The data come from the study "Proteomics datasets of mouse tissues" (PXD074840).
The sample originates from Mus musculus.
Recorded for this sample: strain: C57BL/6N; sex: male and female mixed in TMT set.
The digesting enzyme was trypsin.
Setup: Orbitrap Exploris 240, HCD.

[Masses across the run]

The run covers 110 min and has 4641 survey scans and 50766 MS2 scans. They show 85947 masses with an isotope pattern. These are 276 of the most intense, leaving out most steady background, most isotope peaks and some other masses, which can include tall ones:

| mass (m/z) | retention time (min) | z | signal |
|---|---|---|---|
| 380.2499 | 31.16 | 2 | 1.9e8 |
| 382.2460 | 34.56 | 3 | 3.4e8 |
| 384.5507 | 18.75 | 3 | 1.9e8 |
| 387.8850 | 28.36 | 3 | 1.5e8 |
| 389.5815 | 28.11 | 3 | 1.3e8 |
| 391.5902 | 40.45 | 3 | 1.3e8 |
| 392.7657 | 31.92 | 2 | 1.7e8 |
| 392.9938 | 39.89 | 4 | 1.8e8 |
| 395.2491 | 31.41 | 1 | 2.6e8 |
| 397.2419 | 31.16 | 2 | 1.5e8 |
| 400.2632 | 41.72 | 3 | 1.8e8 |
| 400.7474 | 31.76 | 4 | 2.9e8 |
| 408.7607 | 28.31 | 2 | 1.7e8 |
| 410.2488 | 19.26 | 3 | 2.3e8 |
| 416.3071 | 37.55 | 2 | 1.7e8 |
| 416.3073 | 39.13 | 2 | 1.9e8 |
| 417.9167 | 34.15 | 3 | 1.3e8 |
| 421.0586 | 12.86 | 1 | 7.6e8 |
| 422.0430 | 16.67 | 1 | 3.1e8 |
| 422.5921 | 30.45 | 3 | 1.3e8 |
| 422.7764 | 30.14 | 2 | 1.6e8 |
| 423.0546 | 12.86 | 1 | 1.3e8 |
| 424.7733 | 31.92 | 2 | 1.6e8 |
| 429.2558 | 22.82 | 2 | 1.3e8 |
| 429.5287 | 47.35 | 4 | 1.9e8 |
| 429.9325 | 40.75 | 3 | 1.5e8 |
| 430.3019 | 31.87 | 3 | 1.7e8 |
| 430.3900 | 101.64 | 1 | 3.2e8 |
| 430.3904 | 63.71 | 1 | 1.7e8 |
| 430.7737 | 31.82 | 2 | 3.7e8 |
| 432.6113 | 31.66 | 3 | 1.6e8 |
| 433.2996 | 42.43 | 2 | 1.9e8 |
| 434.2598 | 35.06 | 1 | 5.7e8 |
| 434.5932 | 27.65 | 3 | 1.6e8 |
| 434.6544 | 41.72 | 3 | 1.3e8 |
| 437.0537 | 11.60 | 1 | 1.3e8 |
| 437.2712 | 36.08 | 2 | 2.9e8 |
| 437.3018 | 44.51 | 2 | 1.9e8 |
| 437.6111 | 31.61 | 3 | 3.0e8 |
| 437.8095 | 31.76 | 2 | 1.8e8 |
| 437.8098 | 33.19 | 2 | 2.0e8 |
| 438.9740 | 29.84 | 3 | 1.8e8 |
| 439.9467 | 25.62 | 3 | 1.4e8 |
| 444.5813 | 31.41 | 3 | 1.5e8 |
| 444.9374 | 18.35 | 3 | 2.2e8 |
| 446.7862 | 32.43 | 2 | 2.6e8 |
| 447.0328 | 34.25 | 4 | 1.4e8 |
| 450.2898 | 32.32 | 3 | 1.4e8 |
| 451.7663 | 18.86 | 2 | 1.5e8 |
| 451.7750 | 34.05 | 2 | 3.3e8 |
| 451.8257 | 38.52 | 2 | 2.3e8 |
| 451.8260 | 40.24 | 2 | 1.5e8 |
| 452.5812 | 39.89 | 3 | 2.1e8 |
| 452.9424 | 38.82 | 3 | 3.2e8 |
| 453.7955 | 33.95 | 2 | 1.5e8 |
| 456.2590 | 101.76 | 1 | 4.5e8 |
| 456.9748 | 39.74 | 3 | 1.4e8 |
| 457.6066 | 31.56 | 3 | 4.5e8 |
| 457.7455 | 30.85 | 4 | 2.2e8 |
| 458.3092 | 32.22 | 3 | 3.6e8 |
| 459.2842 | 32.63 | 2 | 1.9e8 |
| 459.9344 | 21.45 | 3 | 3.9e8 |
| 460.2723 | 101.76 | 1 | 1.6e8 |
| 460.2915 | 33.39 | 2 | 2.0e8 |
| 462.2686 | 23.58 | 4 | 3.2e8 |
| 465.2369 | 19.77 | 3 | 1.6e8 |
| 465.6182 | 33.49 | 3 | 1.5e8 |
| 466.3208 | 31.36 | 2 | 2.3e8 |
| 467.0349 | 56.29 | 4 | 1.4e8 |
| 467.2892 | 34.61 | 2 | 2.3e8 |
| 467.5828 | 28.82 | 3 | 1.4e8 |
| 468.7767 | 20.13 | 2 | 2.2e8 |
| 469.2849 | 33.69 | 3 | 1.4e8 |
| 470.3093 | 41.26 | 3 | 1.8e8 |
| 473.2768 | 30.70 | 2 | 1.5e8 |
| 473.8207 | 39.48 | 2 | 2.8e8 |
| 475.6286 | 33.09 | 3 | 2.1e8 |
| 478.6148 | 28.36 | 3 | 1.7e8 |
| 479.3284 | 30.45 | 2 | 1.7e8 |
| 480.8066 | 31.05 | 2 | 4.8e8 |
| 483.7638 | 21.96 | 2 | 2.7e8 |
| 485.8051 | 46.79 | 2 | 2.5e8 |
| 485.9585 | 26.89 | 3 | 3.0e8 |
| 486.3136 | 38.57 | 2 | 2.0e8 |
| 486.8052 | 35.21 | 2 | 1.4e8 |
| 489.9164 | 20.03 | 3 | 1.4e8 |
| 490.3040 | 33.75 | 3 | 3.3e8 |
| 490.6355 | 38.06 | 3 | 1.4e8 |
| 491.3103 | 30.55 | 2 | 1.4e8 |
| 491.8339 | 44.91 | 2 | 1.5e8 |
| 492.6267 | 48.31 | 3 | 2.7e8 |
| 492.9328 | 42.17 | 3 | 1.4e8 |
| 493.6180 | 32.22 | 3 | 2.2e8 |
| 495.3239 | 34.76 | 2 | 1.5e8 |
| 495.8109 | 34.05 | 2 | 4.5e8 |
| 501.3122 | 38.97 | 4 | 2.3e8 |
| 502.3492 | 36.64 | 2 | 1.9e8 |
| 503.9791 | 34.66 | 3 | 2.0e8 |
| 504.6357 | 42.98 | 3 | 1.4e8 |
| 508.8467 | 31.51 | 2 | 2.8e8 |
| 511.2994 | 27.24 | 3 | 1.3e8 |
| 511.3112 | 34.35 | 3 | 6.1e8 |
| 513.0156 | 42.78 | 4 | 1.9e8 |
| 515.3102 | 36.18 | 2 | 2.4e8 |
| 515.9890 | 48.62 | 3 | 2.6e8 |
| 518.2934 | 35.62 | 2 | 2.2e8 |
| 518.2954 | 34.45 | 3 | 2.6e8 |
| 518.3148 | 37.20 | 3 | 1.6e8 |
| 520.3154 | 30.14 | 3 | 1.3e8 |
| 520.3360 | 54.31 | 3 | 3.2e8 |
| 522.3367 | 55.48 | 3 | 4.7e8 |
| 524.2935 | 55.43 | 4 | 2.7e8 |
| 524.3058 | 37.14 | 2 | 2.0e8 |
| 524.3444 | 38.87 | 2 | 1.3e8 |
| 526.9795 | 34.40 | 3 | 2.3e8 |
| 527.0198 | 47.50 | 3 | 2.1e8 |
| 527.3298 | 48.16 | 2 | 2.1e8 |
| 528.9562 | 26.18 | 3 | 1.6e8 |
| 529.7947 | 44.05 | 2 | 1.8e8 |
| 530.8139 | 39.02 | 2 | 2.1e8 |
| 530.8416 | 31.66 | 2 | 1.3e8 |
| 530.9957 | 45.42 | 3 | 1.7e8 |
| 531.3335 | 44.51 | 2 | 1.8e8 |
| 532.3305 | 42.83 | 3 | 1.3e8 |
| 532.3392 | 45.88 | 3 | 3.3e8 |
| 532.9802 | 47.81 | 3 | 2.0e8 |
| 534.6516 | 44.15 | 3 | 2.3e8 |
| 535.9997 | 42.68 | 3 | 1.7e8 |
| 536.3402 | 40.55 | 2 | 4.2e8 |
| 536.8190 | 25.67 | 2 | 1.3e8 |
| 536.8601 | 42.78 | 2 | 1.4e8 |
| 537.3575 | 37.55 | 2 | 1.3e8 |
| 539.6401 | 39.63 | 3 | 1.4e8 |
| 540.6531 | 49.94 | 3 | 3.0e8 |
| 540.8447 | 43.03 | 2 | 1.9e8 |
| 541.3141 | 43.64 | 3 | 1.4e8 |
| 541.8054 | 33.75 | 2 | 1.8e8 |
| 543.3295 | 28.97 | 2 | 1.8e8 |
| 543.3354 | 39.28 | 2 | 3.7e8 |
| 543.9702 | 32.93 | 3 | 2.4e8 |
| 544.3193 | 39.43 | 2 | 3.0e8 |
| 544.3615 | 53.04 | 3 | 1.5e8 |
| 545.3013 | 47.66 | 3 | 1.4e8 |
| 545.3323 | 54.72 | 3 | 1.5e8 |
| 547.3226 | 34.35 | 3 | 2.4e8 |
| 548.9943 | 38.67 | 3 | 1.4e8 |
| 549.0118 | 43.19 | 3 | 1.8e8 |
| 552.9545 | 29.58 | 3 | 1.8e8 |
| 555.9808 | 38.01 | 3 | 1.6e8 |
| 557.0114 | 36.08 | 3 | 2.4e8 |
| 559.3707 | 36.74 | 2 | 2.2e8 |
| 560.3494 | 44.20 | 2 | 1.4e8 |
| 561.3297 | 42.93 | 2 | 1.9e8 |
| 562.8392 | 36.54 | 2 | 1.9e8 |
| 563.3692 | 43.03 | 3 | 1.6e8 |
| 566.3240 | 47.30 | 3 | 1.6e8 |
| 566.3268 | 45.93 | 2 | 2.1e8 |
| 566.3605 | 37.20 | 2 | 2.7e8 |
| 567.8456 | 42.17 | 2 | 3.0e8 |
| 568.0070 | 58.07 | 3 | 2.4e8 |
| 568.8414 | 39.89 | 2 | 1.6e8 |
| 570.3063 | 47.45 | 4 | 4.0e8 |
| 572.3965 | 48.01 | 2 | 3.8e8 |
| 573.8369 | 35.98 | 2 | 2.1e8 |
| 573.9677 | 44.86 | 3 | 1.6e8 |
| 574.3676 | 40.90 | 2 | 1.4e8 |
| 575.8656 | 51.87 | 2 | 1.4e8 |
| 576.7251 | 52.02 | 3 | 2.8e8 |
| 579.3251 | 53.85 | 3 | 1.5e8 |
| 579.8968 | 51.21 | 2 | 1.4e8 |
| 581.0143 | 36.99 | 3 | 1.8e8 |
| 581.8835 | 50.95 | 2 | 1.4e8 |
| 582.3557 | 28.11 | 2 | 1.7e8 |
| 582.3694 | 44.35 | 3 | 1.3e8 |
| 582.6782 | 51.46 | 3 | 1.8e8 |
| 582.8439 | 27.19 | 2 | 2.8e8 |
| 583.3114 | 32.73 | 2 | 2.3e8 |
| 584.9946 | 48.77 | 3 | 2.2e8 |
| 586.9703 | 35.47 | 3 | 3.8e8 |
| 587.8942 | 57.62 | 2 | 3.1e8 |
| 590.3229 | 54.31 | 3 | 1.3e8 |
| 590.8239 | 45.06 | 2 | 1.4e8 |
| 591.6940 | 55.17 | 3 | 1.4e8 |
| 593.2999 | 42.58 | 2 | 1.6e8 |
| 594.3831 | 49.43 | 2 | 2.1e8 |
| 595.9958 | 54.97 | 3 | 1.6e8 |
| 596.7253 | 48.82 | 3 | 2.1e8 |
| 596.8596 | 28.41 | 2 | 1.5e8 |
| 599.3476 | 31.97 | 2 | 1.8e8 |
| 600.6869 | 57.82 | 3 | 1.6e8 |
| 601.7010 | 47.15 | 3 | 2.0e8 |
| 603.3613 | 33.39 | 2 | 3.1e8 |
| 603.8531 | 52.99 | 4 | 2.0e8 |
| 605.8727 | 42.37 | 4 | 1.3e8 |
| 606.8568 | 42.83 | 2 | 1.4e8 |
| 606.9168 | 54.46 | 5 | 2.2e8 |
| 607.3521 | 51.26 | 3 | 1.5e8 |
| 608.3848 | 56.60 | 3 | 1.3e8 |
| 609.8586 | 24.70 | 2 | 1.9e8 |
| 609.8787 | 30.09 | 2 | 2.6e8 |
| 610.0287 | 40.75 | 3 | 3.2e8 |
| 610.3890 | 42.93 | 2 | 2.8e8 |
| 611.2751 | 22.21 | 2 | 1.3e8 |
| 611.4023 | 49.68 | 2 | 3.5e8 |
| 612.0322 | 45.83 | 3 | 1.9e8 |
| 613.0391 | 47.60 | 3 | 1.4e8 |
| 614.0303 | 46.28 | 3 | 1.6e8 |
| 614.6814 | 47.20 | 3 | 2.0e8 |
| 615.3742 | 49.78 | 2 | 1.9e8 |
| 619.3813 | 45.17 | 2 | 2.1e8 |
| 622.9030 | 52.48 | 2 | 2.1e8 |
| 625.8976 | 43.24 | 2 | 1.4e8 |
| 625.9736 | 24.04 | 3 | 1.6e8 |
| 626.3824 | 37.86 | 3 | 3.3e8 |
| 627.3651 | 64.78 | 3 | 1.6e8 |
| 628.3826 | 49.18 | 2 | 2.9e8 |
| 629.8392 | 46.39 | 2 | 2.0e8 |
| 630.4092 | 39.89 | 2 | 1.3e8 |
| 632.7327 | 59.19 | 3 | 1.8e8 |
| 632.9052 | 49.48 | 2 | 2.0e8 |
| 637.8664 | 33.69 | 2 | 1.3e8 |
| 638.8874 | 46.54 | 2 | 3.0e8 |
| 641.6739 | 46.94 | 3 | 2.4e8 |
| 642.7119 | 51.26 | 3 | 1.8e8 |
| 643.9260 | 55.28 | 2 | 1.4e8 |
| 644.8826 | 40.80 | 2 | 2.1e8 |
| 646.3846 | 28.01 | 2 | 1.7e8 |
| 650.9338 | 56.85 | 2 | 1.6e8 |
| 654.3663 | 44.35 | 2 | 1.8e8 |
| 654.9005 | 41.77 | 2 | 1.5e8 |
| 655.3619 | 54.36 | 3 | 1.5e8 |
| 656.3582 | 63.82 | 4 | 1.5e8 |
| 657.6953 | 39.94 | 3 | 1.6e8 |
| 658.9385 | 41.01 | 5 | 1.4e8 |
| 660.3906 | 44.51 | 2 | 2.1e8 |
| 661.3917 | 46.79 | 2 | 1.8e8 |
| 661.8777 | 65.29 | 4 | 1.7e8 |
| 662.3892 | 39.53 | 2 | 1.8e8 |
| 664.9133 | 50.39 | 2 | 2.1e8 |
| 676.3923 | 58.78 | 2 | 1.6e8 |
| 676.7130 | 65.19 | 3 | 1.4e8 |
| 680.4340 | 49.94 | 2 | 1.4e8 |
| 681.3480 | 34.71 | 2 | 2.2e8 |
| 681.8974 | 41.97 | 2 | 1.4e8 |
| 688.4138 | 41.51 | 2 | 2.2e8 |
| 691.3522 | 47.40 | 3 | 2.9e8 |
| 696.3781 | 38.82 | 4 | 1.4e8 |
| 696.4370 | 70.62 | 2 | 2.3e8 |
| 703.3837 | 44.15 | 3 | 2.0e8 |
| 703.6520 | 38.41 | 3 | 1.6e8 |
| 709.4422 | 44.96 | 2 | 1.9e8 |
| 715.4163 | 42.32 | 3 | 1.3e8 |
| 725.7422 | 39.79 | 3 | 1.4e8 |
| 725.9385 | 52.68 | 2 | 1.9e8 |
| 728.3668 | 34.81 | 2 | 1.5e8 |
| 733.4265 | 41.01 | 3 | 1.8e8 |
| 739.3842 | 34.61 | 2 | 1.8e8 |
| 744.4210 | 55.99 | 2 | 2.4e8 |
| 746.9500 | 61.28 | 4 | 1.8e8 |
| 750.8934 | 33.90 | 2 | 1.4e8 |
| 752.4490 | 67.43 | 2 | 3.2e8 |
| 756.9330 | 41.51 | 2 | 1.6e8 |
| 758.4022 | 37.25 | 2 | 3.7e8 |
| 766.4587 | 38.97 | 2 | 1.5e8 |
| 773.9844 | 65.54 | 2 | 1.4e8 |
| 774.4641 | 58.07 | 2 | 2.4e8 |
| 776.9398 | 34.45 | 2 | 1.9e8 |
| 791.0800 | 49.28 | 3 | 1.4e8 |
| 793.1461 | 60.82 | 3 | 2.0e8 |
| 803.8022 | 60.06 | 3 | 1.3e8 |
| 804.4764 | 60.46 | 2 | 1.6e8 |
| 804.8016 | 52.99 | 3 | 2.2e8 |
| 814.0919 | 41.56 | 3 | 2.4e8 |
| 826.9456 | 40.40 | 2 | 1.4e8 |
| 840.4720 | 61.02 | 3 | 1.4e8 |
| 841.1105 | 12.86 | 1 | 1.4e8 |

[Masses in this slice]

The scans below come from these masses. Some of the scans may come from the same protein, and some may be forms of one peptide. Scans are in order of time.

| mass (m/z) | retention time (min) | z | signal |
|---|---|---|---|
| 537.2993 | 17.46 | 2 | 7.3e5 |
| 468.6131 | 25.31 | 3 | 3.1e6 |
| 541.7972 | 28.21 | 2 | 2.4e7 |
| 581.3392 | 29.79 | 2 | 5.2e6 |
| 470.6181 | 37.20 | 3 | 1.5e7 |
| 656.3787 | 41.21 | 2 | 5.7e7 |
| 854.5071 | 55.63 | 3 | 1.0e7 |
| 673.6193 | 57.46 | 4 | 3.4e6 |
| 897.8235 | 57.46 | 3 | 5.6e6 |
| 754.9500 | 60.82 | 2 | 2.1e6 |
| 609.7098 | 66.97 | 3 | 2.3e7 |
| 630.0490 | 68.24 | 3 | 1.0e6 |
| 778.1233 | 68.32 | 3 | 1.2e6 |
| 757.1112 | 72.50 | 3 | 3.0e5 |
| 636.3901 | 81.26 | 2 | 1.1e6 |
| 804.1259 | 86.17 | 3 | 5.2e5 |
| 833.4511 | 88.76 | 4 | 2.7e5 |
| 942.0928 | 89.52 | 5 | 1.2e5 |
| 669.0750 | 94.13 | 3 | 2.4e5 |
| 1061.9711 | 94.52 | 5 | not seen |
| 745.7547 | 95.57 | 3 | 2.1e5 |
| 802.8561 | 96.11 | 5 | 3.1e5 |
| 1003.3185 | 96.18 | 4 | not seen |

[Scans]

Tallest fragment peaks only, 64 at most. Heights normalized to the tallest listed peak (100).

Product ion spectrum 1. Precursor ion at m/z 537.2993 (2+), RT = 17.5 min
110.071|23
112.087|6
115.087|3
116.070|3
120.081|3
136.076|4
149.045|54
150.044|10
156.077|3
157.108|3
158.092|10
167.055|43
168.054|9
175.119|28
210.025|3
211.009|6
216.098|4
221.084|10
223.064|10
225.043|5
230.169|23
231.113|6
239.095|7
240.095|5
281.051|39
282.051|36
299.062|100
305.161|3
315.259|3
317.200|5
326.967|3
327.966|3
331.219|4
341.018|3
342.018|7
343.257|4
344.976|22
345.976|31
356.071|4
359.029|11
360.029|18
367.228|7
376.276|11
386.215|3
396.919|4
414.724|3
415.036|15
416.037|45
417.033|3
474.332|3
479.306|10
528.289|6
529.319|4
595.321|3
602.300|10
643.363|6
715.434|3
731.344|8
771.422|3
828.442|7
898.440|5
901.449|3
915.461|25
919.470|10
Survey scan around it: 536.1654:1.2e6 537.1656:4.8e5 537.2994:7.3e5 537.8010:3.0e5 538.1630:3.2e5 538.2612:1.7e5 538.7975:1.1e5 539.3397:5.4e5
Candidate: (tmt)-IEGNQGAR
Estimated probability: 90%
Lower-ranked matches: n/a
Source protein: Complement C3 (C3, P01027)
Assigned peaks: y_1 (175.119), y_6 (602.300), y_7 (731.344), b_1 (343.257), b_3 (529.319), b_4 (643.363), b_5 (771.422), b_6 (828.442), y_1-H2O (157.108), y_1-NH3 (158.092), a_1 (315.259), parent-H2O++ (528.289), Imm-R-NH3 (112.087), whole tag (230.169)

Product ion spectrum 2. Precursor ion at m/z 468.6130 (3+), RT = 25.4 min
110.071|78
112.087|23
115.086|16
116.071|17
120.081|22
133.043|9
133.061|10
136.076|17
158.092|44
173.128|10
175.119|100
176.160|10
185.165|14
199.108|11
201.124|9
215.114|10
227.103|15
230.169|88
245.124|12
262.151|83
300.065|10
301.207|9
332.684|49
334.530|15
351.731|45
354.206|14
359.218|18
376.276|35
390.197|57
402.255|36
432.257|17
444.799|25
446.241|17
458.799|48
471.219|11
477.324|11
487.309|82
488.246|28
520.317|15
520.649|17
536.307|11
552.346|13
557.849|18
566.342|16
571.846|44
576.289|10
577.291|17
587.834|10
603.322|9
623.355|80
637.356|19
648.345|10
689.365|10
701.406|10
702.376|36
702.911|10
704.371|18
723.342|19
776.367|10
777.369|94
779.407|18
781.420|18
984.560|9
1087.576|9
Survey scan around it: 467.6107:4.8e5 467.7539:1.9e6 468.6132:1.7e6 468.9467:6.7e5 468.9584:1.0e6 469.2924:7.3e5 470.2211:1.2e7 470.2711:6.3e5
Candidate: (tmt)-K(tmt)DTLPESR
Estimated probability: 99%
Lower-ranked matches: n/a
Source protein: Complement C3 (C3, P01027)
Assigned peaks: y_1 (175.119), y_2 (262.151), y_4 (488.246), y_6 (702.376), b_2++ (351.731), b_3++ (402.255), b_4++ (458.799), b_6++ (571.846), y_1-NH3 (158.092), y_2-NH3 (245.124), y_4-NH3 (471.219), Imm-R-NH3 (112.087), whole tag (230.169)

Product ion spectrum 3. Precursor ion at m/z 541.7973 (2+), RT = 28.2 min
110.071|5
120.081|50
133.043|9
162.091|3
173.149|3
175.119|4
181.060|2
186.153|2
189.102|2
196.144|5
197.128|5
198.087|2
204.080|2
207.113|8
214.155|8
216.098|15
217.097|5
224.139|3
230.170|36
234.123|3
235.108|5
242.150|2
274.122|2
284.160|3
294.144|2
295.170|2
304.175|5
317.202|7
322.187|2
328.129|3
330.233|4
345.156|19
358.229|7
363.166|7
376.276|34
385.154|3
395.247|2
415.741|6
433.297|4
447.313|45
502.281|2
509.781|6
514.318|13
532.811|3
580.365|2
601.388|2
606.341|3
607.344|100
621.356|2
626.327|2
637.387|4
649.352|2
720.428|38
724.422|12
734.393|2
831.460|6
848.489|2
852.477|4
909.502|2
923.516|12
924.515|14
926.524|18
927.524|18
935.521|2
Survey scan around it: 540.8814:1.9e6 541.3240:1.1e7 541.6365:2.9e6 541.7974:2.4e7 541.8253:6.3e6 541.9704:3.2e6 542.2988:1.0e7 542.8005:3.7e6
Candidate: FSQIC(cam)AK(tmt)
Estimated probability: 99%
Lower-ranked matches: n/a
Source protein: ATP synthase F(1) complex subunit epsilon, mitochondrial (Atp5f1e, P56382)
Assigned peaks: y_1 (376.276), y_2 (447.313), y_3 (607.344), y_4 (720.428), y_5 (848.489), y_6 (935.521), b_2 (235.108), b_3 (363.166), y_5-NH3 (831.460), b_2-H2O (217.097), b_3-H2O (345.156), a_2 (207.113), internal-SQ-H2O (198.087), internal-QI-CO (214.155), internal-SQ (216.098), internal-QI (242.150), internal-IC(cam) (274.122), Imm-F (120.081), Imm-C(cam) (133.043), whole tag (230.170)

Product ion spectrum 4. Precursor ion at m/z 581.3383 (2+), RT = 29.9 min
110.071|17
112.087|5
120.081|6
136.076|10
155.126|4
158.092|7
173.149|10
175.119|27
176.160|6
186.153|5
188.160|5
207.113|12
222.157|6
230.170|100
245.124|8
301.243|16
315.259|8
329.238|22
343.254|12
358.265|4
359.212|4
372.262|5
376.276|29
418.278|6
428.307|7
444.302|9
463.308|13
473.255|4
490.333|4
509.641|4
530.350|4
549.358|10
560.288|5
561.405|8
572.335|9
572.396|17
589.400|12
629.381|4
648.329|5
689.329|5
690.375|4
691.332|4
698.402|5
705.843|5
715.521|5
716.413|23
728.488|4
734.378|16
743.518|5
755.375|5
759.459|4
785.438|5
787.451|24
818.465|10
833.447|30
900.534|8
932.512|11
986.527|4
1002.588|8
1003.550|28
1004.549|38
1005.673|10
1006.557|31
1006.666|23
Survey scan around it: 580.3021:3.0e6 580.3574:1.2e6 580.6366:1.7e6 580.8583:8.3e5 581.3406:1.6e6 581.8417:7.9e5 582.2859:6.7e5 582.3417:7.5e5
Candidate: (tmt)-VVGSGSALSR
Estimated probability: 90%
Lower-ranked matches: n/a
Source protein: Sedoheptulokinase (Shpk, Q9D5J6)
Assigned peaks: y_1 (175.119), y_8 (734.378), y_9 (833.447), b_1 (329.238), b_2 (428.307), b_5 (629.381), b_6 (716.413), b_7 (787.451), b_8 (900.534), y_1-NH3 (158.092), y_2-NH3 (245.124), b_6-H2O (698.402), a_1 (301.243), a_7 (759.459), parent-H2O++ (572.335), Imm-R-NH3 (112.087), whole tag (230.170)

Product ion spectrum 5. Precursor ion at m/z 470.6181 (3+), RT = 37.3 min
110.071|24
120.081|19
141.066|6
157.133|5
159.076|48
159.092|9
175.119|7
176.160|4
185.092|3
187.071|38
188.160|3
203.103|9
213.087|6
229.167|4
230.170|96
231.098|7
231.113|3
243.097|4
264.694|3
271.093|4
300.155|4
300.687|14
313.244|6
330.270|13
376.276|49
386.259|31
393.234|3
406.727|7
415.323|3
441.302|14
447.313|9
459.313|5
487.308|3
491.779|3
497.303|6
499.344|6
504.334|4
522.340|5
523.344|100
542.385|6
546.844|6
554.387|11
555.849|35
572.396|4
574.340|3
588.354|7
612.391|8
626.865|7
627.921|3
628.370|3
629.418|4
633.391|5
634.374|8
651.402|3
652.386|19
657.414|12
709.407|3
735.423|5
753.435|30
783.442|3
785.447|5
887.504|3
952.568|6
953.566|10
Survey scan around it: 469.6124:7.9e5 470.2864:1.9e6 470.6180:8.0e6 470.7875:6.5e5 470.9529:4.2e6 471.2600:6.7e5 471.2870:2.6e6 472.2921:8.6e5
Candidate: DALK(tmt)TEFK(tmt)
Estimated probability: 99%
Lower-ranked matches: n/a
Source protein: ATP synthase F(1) complex subunit epsilon, mitochondrial (Atp5f1e, P56382)
Assigned peaks: y_1 (376.276), y_2 (523.344), y_3 (652.386), y_4 (753.435), y_5++ (555.849), y_6++ (612.391), b_2 (187.071), b_3 (300.155), b_4 (657.414), b_6 (887.504), y_3-H2O (634.374), y_4-H2O (735.423), y_5-H2O++ (546.844), a_2 (159.076), a_4 (629.418), internal-TE-CO (203.103), internal-TE-H2O (213.087), internal-TE (231.098), internal-K(tmt)T-H2O (441.302), internal-K(tmt)T (459.313), internal-ALK(tmt) (542.385), internal-LK(tmt)T-H2O (554.387), internal-LK(tmt)T (572.396), internal-K(tmt)TE (588.354), Imm-F (120.081), whole tag (230.170)

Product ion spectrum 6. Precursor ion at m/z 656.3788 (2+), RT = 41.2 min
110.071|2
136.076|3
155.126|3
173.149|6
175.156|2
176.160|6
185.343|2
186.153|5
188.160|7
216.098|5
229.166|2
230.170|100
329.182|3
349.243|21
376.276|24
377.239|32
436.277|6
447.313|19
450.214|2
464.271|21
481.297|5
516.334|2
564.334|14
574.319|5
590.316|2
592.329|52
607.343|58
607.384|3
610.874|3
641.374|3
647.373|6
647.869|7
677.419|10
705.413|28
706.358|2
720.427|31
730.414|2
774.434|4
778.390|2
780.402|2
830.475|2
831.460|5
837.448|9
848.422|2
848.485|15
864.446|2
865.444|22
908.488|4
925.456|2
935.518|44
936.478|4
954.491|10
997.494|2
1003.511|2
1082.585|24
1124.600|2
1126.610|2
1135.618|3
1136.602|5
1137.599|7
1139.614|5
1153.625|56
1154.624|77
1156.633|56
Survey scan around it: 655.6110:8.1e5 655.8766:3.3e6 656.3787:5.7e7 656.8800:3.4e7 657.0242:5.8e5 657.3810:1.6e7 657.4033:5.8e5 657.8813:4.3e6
Compared with scan 3, the neutral mass is about 229.16 Da heavier. The peaks in common include scan 3's y_1, y_2, y_3, y_4, y_5 and y_6. Shifted by that mass: scan 3's b_2 to 464.271, b_3 to 592.329.
Candidate: (tmt)-FSQIC(cam)AK(tmt)
Estimated probability: 99%
Lower-ranked matches: n/a
Source protein: ATP synthase F(1) complex subunit epsilon, mitochondrial (Atp5f1e, P56382)
Assigned peaks: y_1 (376.276), y_2 (447.313), y_3 (607.343), y_4 (720.427), y_5 (848.485), y_6 (935.518), b_1 (377.239), b_2 (464.271), b_3 (592.329), b_4 (705.413), b_5 (865.444), b_6 (936.478), y_3-NH3 (590.316), y_5-NH3 (831.460), b_3-H2O (574.319), b_5-NH3 (848.422), a_1 (349.243), a_2 (436.277), a_3 (564.334), a_4 (677.419), a_5 (837.448), a_6 (908.488), parent-H2O++ (647.373), parent-NH3++ (647.869), internal-SQ (216.098), internal-SQI (329.182), whole tag (230.170)

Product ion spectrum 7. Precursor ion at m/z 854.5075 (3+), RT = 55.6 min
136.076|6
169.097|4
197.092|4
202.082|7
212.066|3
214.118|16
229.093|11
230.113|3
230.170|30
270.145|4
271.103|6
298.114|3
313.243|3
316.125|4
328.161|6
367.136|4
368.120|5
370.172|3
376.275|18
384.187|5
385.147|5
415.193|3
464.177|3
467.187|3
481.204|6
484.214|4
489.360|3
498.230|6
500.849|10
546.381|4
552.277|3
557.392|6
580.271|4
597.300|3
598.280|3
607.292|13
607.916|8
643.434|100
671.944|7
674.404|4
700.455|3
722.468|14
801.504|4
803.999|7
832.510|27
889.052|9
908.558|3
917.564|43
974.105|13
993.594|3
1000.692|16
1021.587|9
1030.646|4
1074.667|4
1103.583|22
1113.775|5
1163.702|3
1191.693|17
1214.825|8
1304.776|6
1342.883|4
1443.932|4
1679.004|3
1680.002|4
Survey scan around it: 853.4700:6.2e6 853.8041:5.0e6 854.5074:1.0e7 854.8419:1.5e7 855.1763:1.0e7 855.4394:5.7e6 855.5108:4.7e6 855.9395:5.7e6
Candidate: unidentified

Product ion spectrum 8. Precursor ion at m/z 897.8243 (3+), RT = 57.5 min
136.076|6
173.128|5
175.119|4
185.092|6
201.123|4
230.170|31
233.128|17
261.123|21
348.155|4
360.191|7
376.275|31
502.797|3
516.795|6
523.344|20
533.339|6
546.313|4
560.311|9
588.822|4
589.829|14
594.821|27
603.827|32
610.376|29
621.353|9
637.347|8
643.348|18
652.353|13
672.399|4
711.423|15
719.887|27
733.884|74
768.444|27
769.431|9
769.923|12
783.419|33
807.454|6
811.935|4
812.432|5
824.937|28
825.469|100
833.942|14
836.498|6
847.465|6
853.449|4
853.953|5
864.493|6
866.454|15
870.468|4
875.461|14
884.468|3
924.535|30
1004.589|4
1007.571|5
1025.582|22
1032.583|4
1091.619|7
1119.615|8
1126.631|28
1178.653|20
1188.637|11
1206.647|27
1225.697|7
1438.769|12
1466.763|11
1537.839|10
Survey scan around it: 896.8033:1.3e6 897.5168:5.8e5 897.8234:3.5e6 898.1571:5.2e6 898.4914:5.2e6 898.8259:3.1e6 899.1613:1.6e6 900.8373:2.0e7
Candidate: (tmt)-FRPSFPASSPYVTTVGGTSFK(tmt)
Estimated probability: 99%
Lower-ranked matches: n/a
Source protein: Tripeptidyl-peptidase 1 (Tpp1, O89023)
Assigned peaks: y_1 (376.275), y_2 (523.344), y_3 (610.376), y_4 (711.423), y_5 (768.444), y_6 (825.469), y_7 (924.535), y_8 (1025.582), y_9 (1126.631), y_10 (1225.697), b_2 (533.339), b_5 (864.493), b_7 (1032.583), b_7++ (516.795), b_8 (1119.615), b_8++ (560.311), b_9 (1206.647), b_9++ (603.827), b_10++ (652.353), b_11 (1466.763), b_11++ (733.884), b_12++ (783.419), b_13++ (833.942), b_14++ (884.468), y_6-H2O (807.454), y_8-H2O (1007.571), b_5-NH3 (847.465), b_9-H2O (1188.637), b_9-H2O++ (594.821), b_10-H2O++ (643.348), b_13-H2O++ (824.937), b_14-H2O++ (875.461), a_5 (836.498), a_7 (1004.589), a_8 (1091.619), a_9 (1178.653), a_11 (1438.769), internal-VT-CO (173.128), internal-PS (185.092), internal-VT (201.123), internal-PY-CO (233.128), internal-PY (261.123), internal-SPY (348.155), internal-PYV (360.191), Imm-Y (136.076), whole tag (230.170)

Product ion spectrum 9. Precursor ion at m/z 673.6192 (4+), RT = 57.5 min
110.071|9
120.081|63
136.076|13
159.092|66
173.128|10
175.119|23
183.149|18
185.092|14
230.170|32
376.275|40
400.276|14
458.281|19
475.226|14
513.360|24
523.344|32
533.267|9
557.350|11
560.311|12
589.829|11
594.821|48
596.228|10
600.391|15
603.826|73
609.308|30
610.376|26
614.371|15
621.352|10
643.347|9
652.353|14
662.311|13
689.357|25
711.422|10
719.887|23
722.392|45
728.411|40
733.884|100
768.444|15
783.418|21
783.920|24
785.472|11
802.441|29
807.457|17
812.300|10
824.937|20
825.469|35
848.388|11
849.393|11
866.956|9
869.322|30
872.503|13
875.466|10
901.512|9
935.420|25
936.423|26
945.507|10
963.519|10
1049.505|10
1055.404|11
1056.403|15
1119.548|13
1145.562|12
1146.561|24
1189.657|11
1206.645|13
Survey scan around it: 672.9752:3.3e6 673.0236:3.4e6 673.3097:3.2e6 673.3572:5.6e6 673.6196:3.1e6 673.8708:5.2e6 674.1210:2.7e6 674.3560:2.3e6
Same neutral mass as scan 8, in a different charge state and at about the same time. Recurring here: scan 8's b_11++, b_12++, y_1, y_2, y_3, y_4, y_5 and y_6.
Candidate: (tmt)-FRPSFPASSPYVTTVGGTSFK(tmt)
Estimated probability: 99%
Lower-ranked matches: n/a
Source protein: Tripeptidyl-peptidase 1 (Tpp1, O89023)
Assigned peaks: y_1 (376.275), y_2 (523.344), y_3 (610.376), y_4 (711.422), y_5 (768.444), y_6 (825.469), b_8++ (560.311), b_9 (1206.645), b_9++ (603.826), b_10++ (652.353), b_11++ (733.884), b_12++ (783.418), y_6-H2O (807.457), b_9-H2O++ (594.821), b_10-H2O++ (643.347), b_13-H2O++ (824.937), b_14-H2O++ (875.466), internal-PS (185.092), Imm-F (120.081), Imm-Y (136.076), whole tag (230.170), b_12++ iso1 (783.920)
Probably co-isolated: (tmt)-GLLSQGSPLSWEETQR, 3+, precursor 673.02. Ions: y_1 (175.119), b_2 (400.276), b_3 (513.360), y_4 (533.267), b_4 (600.391), y_5 (662.311), b_6 (785.472), y_6 (848.388), b_7 (872.503), y_7 (935.420), y_9 (1145.562)

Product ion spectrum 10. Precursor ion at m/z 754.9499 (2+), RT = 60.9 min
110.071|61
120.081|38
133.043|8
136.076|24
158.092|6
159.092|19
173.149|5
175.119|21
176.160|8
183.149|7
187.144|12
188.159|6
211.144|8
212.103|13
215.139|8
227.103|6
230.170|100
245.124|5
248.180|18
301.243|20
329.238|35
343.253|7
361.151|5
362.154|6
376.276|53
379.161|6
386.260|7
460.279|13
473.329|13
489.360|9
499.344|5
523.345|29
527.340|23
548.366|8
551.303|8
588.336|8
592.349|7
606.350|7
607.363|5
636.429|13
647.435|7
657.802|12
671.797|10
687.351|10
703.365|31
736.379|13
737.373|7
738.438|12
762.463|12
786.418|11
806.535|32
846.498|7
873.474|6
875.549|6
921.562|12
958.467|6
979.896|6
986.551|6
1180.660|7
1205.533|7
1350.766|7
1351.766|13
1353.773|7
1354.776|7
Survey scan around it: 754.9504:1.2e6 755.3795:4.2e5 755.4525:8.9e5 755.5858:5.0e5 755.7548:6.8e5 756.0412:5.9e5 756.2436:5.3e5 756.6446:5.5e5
Candidate: (tmt)-VMQN(deam)GLLFK(tmt)
Estimated probability: 99%
Lower-ranked matches: n/a
Source protein: Glycerol-3-phosphate dehydrogenase 1-like protein (Gpd1l, Q3ULJ0)
Assigned peaks: y_1 (376.276), y_2 (523.345), y_3 (636.429), y_5 (806.535), y_6 (921.562), y_8 (1180.660), b_1 (329.238), b_2 (460.279), b_3 (588.336), b_4 (703.365), b_6 (873.474), b_7 (986.551), a_1 (301.243), Imm-F (120.081), whole tag (230.170)

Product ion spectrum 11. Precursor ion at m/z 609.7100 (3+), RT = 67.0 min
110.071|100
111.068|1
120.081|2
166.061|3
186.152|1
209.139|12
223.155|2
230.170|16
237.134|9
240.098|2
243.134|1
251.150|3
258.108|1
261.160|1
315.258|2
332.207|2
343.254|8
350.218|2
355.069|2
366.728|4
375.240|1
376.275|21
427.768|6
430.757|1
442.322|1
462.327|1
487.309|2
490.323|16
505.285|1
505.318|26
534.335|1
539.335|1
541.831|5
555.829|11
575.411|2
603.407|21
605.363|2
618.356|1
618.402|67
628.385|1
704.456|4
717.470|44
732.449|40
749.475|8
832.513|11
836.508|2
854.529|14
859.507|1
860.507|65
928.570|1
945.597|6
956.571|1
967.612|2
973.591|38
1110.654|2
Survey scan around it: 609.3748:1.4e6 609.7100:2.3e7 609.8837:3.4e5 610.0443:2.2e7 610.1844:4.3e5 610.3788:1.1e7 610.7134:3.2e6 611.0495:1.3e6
Candidate: (tmt)-LFLEQIHVLEK(tmt)
Estimated probability: 99%
Lower-ranked matches: n/a
Source protein: Major urinary protein 2 (Mup2, P11589)
Assigned peaks: y_1 (376.275), y_2 (505.318), y_3 (618.402), y_4 (717.470), y_5 (854.529), y_5++ (427.768), y_6 (967.612), b_1 (343.254), b_2 (490.323), b_3 (603.407), b_4 (732.449), b_5 (860.507), b_6 (973.591), b_7 (1110.654), b_7++ (555.829), b_8++ (605.363), y_2-H2O (487.309), y_7-H2O++ (539.335), b_6-NH3 (956.571), a_1 (315.258), a_2 (462.327), a_3 (575.411), a_4 (704.456), a_5 (832.513), a_6 (945.597), internal-HV-CO (209.139), internal-IH-CO (223.155), internal-HV (237.134), internal-EQ-H2O (240.098), internal-LE (243.134), internal-IH (251.150), internal-EQ (258.108), internal-FL (261.160), internal-IHV (350.218), Imm-H (110.071), Imm-F (120.081), whole tag (230.170)

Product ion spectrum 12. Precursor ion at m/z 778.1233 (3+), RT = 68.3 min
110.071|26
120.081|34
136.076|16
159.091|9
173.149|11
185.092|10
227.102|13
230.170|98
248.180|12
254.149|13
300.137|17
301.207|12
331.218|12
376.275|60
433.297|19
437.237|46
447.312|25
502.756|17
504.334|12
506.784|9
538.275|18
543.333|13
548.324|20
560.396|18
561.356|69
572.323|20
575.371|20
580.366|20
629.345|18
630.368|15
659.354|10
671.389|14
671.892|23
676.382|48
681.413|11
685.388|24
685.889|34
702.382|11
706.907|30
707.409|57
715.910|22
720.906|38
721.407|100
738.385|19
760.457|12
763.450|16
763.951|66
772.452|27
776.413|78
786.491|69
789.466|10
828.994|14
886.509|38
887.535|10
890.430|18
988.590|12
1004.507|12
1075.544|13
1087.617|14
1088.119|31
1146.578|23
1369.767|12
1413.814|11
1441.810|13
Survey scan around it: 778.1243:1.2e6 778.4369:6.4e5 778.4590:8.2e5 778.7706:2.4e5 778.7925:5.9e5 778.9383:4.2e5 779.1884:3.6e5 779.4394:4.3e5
Candidate: (tmt)-TIEELEK(tmt)ELLN(deam)GQK(tmt)
Estimated probability: 99%
Lower-ranked matches: n/a
Source protein: Glycerol-3-phosphate dehydrogenase 1-like protein (Gpd1l, Q3ULJ0)
Assigned peaks: y_1 (376.275), y_2 (504.334), y_3 (561.356), y_4 (676.382), y_5 (789.466), b_1 (331.218), b_4 (702.382), b_8++ (715.910), b_9++ (772.452), b_10++ (828.994), b_11++ (886.509), y_4-NH3 (659.354), b_8-H2O++ (706.907), b_9-H2O++ (763.450), whole tag (230.170)

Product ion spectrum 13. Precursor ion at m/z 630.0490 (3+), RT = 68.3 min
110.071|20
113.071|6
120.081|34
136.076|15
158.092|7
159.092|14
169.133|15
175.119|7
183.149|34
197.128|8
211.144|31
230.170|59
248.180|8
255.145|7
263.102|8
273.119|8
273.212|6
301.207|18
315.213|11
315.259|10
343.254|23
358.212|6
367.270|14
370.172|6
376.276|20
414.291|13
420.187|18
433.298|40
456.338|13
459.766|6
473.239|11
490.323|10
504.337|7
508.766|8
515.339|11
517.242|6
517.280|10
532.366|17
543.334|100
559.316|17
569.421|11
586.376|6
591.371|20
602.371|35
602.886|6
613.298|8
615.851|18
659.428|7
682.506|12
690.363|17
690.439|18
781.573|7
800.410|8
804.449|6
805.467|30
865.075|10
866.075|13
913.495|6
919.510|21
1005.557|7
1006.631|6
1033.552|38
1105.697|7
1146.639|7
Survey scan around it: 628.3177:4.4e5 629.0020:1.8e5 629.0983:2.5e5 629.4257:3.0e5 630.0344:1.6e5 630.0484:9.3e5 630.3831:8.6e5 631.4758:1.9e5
Candidate: (tmt)-IFTVDNNLLPVGK(tmt)
Estimated probability: 99%
Lower-ranked matches: n/a
Source protein: Complement C3 (C3, P01027)
Assigned peaks: y_1 (376.276), y_2 (433.298), y_3 (532.366), y_4++ (315.213), b_1 (343.254), b_2 (490.323), b_3 (591.371), b_4 (690.439), b_5 (805.467), b_6 (919.510), b_7 (1033.552), b_8 (1146.639), y_3-NH3 (515.339), a_1 (315.259), a_7 (1005.557), Imm-F (120.081), whole tag (230.170)

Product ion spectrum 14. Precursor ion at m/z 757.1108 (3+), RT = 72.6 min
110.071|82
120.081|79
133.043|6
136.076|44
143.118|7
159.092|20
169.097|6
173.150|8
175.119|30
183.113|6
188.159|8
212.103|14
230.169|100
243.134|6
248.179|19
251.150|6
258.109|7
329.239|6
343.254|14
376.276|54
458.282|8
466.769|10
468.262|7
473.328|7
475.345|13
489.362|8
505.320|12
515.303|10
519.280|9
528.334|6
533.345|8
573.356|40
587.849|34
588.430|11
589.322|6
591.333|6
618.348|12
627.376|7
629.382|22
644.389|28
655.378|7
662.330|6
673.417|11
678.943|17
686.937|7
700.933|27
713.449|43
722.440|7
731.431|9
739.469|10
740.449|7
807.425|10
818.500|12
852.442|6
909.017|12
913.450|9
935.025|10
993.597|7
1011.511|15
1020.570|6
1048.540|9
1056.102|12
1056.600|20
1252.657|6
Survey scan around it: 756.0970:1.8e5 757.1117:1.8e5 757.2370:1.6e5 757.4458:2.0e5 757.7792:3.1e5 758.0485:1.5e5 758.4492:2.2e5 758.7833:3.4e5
Candidate: (tmt)-GIDEGPDGLK(tmt)LISDIIR
Estimated probability: 90%
Lower-ranked matches: n/a
Source protein: Glycerol-3-phosphate dehydrogenase 1-like protein (Gpd1l, Q3ULJ0)
Assigned peaks: y_1 (175.119), y_10++ (678.943), b_3 (515.303), b_7 (913.450), b_14++ (935.025), whole tag (230.169)

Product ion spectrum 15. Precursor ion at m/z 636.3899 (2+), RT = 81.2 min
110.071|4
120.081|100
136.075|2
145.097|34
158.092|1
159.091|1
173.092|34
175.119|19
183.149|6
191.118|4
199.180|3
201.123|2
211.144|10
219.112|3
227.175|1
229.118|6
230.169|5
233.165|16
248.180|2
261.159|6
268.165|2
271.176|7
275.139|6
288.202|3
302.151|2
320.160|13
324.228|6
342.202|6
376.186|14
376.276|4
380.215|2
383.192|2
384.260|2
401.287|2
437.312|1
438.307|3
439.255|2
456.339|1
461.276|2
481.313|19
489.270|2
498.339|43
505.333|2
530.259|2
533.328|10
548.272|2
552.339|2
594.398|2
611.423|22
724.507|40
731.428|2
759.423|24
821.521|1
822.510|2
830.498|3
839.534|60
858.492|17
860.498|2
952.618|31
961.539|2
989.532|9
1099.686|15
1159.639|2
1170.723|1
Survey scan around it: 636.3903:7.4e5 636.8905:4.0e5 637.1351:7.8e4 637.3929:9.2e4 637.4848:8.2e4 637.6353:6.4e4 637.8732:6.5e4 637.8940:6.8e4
Candidate: no confident match

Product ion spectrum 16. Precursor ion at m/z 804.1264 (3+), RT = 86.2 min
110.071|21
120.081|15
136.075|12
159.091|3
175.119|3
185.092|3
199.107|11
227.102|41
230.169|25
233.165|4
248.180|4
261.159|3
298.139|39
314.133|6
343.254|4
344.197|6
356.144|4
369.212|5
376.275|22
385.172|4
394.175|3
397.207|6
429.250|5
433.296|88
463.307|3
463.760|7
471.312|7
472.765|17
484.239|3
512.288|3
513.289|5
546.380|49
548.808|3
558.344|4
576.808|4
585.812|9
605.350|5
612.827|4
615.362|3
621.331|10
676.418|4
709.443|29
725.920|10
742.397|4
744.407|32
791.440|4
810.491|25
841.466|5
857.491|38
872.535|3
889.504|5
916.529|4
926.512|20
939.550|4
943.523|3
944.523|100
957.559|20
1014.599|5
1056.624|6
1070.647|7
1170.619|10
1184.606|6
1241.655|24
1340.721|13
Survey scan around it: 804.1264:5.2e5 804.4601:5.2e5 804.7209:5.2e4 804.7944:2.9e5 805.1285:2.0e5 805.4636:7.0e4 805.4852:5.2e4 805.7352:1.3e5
Candidate: (tmt)-LQSGELSPEAVLFTYLGK(tmt)
Estimated probability: 99%
Lower-ranked matches: n/a
Source protein: Fatty-acid amide hydrolase 1 (Faah, O08914)
Assigned peaks: y_1 (376.275), y_2 (433.296), y_3 (546.380), y_4 (709.443), y_5 (810.491), y_6 (957.559), y_7 (1070.647), b_1 (343.254), b_2 (471.312), b_3 (558.344), b_4 (615.362), b_5 (744.407), b_6 (857.491), b_7 (944.523), b_9 (1170.619), b_10 (1241.655), b_11 (1340.721), y_6-H2O (939.550), y_14-H2O++ (889.504), b_7-H2O (926.512), a_7 (916.529), internal-SP (185.092), internal-PE-CO (199.107), internal-PE (227.102), internal-LF-CO (233.165), internal-LF (261.159), internal-PEA (298.139), internal-SPE (314.133), internal-SPEA (385.172), internal-PEAV (397.207), Imm-F (120.081), Imm-Y (136.075), whole tag (230.169)

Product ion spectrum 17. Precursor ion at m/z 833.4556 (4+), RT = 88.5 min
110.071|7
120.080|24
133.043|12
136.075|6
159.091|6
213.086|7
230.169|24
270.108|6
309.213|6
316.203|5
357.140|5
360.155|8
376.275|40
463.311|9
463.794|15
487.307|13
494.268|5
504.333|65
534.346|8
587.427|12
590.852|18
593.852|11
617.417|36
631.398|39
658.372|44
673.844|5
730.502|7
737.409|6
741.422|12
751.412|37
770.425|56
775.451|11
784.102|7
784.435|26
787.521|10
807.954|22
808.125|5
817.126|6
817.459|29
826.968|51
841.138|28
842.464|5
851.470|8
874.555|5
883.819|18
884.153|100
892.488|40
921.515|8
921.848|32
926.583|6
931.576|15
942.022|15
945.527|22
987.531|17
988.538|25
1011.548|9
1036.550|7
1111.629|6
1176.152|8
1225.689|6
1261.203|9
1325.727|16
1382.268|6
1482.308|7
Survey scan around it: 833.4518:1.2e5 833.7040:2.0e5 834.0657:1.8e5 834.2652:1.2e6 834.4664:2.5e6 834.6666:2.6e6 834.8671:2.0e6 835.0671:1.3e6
Candidate: (tmt)-FFK(tmt)PAMPFDLMVFVTNPDGSPASK(tmt)
Estimated probability: 90%
Lower-ranked matches: n/a
Source protein: Complement C3 (C3, P01027)
Assigned peaks: y_1 (376.275), y_2 (463.311), y_3 (534.346), y_4 (631.398), y_4++ (316.203), y_6 (775.451), y_8 (987.531), y_8++ (494.268), b_6++ (590.852), b_9++ (770.425), b_10++ (826.968), b_11++ (892.488), b_12++ (942.022), internal-PDG (270.108), internal-PDGS (357.140), internal-PFD (360.155), Imm-F (120.080), whole tag (230.169)
Probably co-isolated: (tmt)-K(tmt)PNQPYEWISYK(tmt)EVAELAEC(cam)IGSGLIQK(tmt), 5+, precursor 834.27. Ions: y_2 (504.333), y_3 (617.417), y_4 (730.502), y_5 (787.521), y_6 (874.555), b_4 (926.583), y_7 (931.576)

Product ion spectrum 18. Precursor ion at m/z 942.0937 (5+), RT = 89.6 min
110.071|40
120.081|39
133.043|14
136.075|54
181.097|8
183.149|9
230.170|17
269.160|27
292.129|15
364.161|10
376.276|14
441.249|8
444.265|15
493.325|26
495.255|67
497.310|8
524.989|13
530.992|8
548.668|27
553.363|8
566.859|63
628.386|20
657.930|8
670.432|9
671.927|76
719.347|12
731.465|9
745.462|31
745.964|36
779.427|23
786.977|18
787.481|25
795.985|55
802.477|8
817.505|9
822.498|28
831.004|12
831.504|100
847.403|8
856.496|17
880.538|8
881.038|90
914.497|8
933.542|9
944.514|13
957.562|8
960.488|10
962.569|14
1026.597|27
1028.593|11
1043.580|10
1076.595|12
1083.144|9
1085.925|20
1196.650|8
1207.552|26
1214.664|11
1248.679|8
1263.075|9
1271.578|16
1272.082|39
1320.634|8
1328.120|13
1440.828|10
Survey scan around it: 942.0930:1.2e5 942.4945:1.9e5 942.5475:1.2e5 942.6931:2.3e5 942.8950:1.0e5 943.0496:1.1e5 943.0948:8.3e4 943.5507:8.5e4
Candidate: (tmt)-GLLDK(tmt)FPLFTAVYQIC(cam)YEGRPVTQMLSC(cam)LQSHPEHI
Estimated probability: 99%
Lower-ranked matches: n/a
Source protein: Glycerol-3-phosphate dehydrogenase 1-like protein (Gpd1l, Q3ULJ0)
Assigned peaks: y_2 (269.160), y_4 (495.255), y_6 (719.347), y_7 (847.403), y_8 (960.488), y_10 (1207.552), y_11 (1320.634), y_21++ (1271.578), y_22++ (1328.120), b_4 (628.386), b_5++ (493.325), b_6++ (566.859), b_8++ (671.927), b_9++ (745.462), b_10++ (795.985), b_11++ (831.504), b_12++ (881.038), b_13++ (962.569), b_14++ (1026.597), b_15++ (1083.144), b_24+++ (1085.925), y_21-NH3++ (1263.075), b_10-H2O++ (786.977), b_11-H2O++ (822.498), internal-YQ (292.129), internal-HPE (364.161), Imm-H (110.071), Imm-F (120.081), Imm-C(cam) (133.043), Imm-Y (136.075), whole tag (230.170), b_9++ iso1 (745.964), b_10-H2O++ iso1 (787.481), y_21++ iso1 (1272.082)
Probably co-isolated: (tmt)-VDIIADAAYSIFK(tmt), 2+, precursor 942.55. Ions: y_1 (376.276), b_2 (444.265), b_4 (670.432), b_6 (856.496), y_6 (957.562), y_7 (1028.593), y_9 (1214.664), y_11 (1440.828)

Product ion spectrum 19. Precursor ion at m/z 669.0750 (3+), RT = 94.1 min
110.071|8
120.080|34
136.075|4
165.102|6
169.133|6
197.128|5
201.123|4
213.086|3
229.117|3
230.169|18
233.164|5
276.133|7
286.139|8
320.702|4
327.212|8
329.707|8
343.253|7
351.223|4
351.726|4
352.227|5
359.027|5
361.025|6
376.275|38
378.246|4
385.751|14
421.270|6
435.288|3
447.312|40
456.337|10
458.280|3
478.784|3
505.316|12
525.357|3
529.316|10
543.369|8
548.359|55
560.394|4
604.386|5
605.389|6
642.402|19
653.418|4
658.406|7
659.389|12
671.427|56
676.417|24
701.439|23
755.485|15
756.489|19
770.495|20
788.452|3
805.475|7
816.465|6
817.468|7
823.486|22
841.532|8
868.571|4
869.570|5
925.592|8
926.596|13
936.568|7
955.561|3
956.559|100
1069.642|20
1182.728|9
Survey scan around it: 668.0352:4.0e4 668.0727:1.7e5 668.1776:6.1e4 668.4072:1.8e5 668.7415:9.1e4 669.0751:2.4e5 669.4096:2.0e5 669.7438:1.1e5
Candidate: (tmt)-LLSQVADILFQTAK(tmt)
Estimated probability: 99%
Lower-ranked matches: n/a
Source protein: Uridine 5'-monophosphate synthase (Umps, P13439)
Assigned peaks: y_1 (376.275), y_2 (447.312), y_3 (548.359), y_4 (676.417), y_5 (823.486), y_6 (936.568), b_1 (343.253), b_2 (456.337), b_3 (543.369), b_4 (671.427), b_5 (770.495), b_6 (841.532), b_7 (956.559), b_8 (1069.642), b_9 (1182.728), y_4-H2O (658.406), y_4-NH3 (659.389), y_4-H2O++ (329.707), y_5-H2O (805.475), b_3-H2O (525.357), b_4-H2O (653.418), internal-LS (201.123), internal-DI (229.117), internal-FQ (276.133), internal-VAD (286.139), Imm-F (120.080), whole tag (230.169)

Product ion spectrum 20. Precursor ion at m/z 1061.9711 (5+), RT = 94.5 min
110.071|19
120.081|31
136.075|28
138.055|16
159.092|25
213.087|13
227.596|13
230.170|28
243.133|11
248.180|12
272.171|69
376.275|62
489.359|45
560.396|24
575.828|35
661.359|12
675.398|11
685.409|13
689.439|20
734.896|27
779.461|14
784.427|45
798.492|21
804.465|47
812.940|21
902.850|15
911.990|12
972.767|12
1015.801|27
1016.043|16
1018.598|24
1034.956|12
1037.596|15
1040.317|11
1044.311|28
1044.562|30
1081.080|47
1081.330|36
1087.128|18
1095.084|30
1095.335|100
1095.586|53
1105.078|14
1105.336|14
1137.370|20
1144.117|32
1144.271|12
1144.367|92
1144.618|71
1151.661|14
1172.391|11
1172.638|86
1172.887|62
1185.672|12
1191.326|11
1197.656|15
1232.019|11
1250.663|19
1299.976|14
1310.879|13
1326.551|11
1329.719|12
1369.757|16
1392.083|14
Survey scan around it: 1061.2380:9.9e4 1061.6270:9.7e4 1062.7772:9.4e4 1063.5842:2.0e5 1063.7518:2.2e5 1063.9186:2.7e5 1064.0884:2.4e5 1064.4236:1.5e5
Candidate: not identified

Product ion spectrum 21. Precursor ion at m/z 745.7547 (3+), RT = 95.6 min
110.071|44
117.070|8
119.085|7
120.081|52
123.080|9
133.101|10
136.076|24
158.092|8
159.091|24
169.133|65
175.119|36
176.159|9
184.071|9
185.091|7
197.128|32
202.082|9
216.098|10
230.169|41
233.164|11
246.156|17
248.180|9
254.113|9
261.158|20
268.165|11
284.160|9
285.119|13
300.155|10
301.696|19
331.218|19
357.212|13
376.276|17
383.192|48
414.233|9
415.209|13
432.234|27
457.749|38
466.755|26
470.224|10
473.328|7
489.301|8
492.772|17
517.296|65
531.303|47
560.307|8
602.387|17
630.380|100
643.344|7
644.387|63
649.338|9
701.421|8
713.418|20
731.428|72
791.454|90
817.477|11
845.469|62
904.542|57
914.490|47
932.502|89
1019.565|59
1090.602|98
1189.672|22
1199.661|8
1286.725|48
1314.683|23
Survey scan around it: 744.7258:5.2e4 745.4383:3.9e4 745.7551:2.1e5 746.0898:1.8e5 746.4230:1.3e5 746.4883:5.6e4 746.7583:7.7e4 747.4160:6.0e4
Candidate: unknown

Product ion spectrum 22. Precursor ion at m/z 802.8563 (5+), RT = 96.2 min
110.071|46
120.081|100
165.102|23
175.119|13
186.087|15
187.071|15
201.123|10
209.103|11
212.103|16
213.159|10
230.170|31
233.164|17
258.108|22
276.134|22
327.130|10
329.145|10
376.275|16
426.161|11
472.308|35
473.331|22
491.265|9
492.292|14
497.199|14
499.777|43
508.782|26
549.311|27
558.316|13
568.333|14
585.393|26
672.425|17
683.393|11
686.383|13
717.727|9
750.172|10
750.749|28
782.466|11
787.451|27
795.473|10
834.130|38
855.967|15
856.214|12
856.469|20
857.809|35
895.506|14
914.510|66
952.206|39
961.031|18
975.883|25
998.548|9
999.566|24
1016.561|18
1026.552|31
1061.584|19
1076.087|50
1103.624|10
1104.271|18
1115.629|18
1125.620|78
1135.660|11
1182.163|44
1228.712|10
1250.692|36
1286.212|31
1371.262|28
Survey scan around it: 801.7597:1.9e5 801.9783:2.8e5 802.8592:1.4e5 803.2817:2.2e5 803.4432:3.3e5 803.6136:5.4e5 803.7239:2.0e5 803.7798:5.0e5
Candidate: (tmt)-LPENVVAVPNLSEAVQDADLLVFVIPHQFIHK(tmt)
Estimated probability: 60%
Lower-ranked matches: n/a
Source protein: Glycerol-3-phosphate dehydrogenase 1-like protein (Gpd1l, Q3ULJ0), if the peptide is right
Assigned peaks: y_1 (376.275), y_7 (1135.660), y_7++ (568.333), b_4 (683.393), b_5 (782.466), Imm-H (110.071), Imm-F (120.081), whole tag (230.170)

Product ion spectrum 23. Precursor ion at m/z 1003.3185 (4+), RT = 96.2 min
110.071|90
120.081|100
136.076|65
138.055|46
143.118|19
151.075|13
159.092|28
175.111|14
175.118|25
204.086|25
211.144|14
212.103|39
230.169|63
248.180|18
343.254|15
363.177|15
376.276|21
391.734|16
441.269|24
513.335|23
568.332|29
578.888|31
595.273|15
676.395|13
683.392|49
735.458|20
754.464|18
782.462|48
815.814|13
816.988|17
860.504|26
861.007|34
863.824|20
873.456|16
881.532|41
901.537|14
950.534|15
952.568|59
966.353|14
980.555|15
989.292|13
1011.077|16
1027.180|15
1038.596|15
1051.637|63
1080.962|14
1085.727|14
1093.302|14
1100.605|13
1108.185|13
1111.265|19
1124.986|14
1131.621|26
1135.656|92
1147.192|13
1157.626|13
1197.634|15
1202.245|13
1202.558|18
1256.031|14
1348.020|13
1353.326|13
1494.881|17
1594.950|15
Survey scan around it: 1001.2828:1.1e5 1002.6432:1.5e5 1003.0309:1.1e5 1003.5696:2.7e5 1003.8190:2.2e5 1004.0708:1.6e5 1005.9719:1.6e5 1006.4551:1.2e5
Candidate: (tmt)-LPENVVAVPNLSEAVQDADLLVFVIPHQFIHK(tmt)
Estimated probability: 90%
Lower-ranked matches: n/a
Source protein: Glycerol-3-phosphate dehydrogenase 1-like protein (Gpd1l, Q3ULJ0)
Assigned peaks: y_1 (376.276), y_2 (513.335), y_5 (901.537), y_6 (1038.596), y_7 (1135.656), y_7++ (568.332), y_10 (1494.881), b_1 (343.254), b_4 (683.392), b_5 (782.462), b_6 (881.532), b_7 (952.568), b_8 (1051.637), a_5 (754.464), internal-IP (211.144), internal-PN (212.103), internal-PHQ (363.177), internal-DLLV (441.269), Imm-H (110.071), Imm-F (120.081), whole tag (230.169)

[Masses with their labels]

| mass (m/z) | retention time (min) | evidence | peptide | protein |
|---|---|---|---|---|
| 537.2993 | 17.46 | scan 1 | (tmt)-IEGNQGAR | C3 |
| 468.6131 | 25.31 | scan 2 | (tmt)-K(tmt)DTLPESR | C3 |
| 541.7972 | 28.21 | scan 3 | FSQIC(cam)AK(tmt) | Atp5f1e |
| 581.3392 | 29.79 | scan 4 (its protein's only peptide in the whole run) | (tmt)-VVGSGSALSR | Shpk (rests on one peptide) |
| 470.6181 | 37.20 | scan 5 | DALK(tmt)TEFK(tmt) | Atp5f1e |
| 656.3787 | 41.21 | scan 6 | (tmt)-FSQIC(cam)AK(tmt) | Atp5f1e |
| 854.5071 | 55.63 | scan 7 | no label | - |
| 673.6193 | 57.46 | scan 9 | (tmt)-FRPSFPASSPYVTTVGGTSFK(tmt) | Tpp1 |
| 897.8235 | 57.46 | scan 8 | (tmt)-FRPSFPASSPYVTTVGGTSFK(tmt) | Tpp1 |
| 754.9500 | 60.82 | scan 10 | (tmt)-VMQN(deam)GLLFK(tmt) | Gpd1l |
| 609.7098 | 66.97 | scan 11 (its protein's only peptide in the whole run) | (tmt)-LFLEQIHVLEK(tmt) | Mup2 (rests on one peptide) |
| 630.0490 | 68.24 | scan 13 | (tmt)-IFTVDNNLLPVGK(tmt) | C3 |
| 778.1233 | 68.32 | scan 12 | (tmt)-TIEELEK(tmt)ELLN(deam)GQK(tmt) | Gpd1l |
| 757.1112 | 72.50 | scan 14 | (tmt)-GIDEGPDGLK(tmt)LISDIIR | Gpd1l |
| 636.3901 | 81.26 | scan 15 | no label | - |
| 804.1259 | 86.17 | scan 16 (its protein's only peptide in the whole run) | (tmt)-LQSGELSPEAVLFTYLGK(tmt) | Faah (rests on one peptide) |
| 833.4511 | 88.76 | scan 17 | (tmt)-FFK(tmt)PAMPFDLMVFVTNPDGSPASK(tmt) | C3 |
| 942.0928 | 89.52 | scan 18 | (tmt)-GLLDK(tmt)FPLFTAVYQIC(cam)YEGRPVTQMLSC(cam)LQSHPEHI | Gpd1l |
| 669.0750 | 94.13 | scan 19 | (tmt)-LLSQVADILFQTAK(tmt) | Umps |
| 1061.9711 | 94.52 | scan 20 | no label | - |
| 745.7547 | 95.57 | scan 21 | no label | - |
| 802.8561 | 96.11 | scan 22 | (tmt)-LPENVVAVPNLSEAVQDADLLVFVIPHQFIHK(tmt) (uncertain) | Gpd1l, if the peptide is right |
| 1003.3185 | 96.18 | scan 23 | (tmt)-LPENVVAVPNLSEAVQDADLLVFVIPHQFIHK(tmt) | Gpd1l |

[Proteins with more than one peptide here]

- Scans 1, 2, 13 and 17: 4 peptides of Complement C3 (C3, P01027). These scans cover residues 150-162, 364-387, 428-435 and 584-591 of its 1663 residues.
- Scans 3, 5 and 6: 2 peptides of ATP synthase F(1) complex subunit epsilon, mitochondrial (Atp5f1e, P56382). These scans cover residues 15-21 and 25-32 of its 52 residues.
- Scans 10, 12, 14, 18 and 23: 5 peptides of Glycerol-3-phosphate dehydrogenase 1-like protein (Gpd1l, Q3ULJ0). These scans cover residues 71-102, 123-139, 172-180, 285-298 and 316-351 of its 351 residues. Scan 22 may belong here too.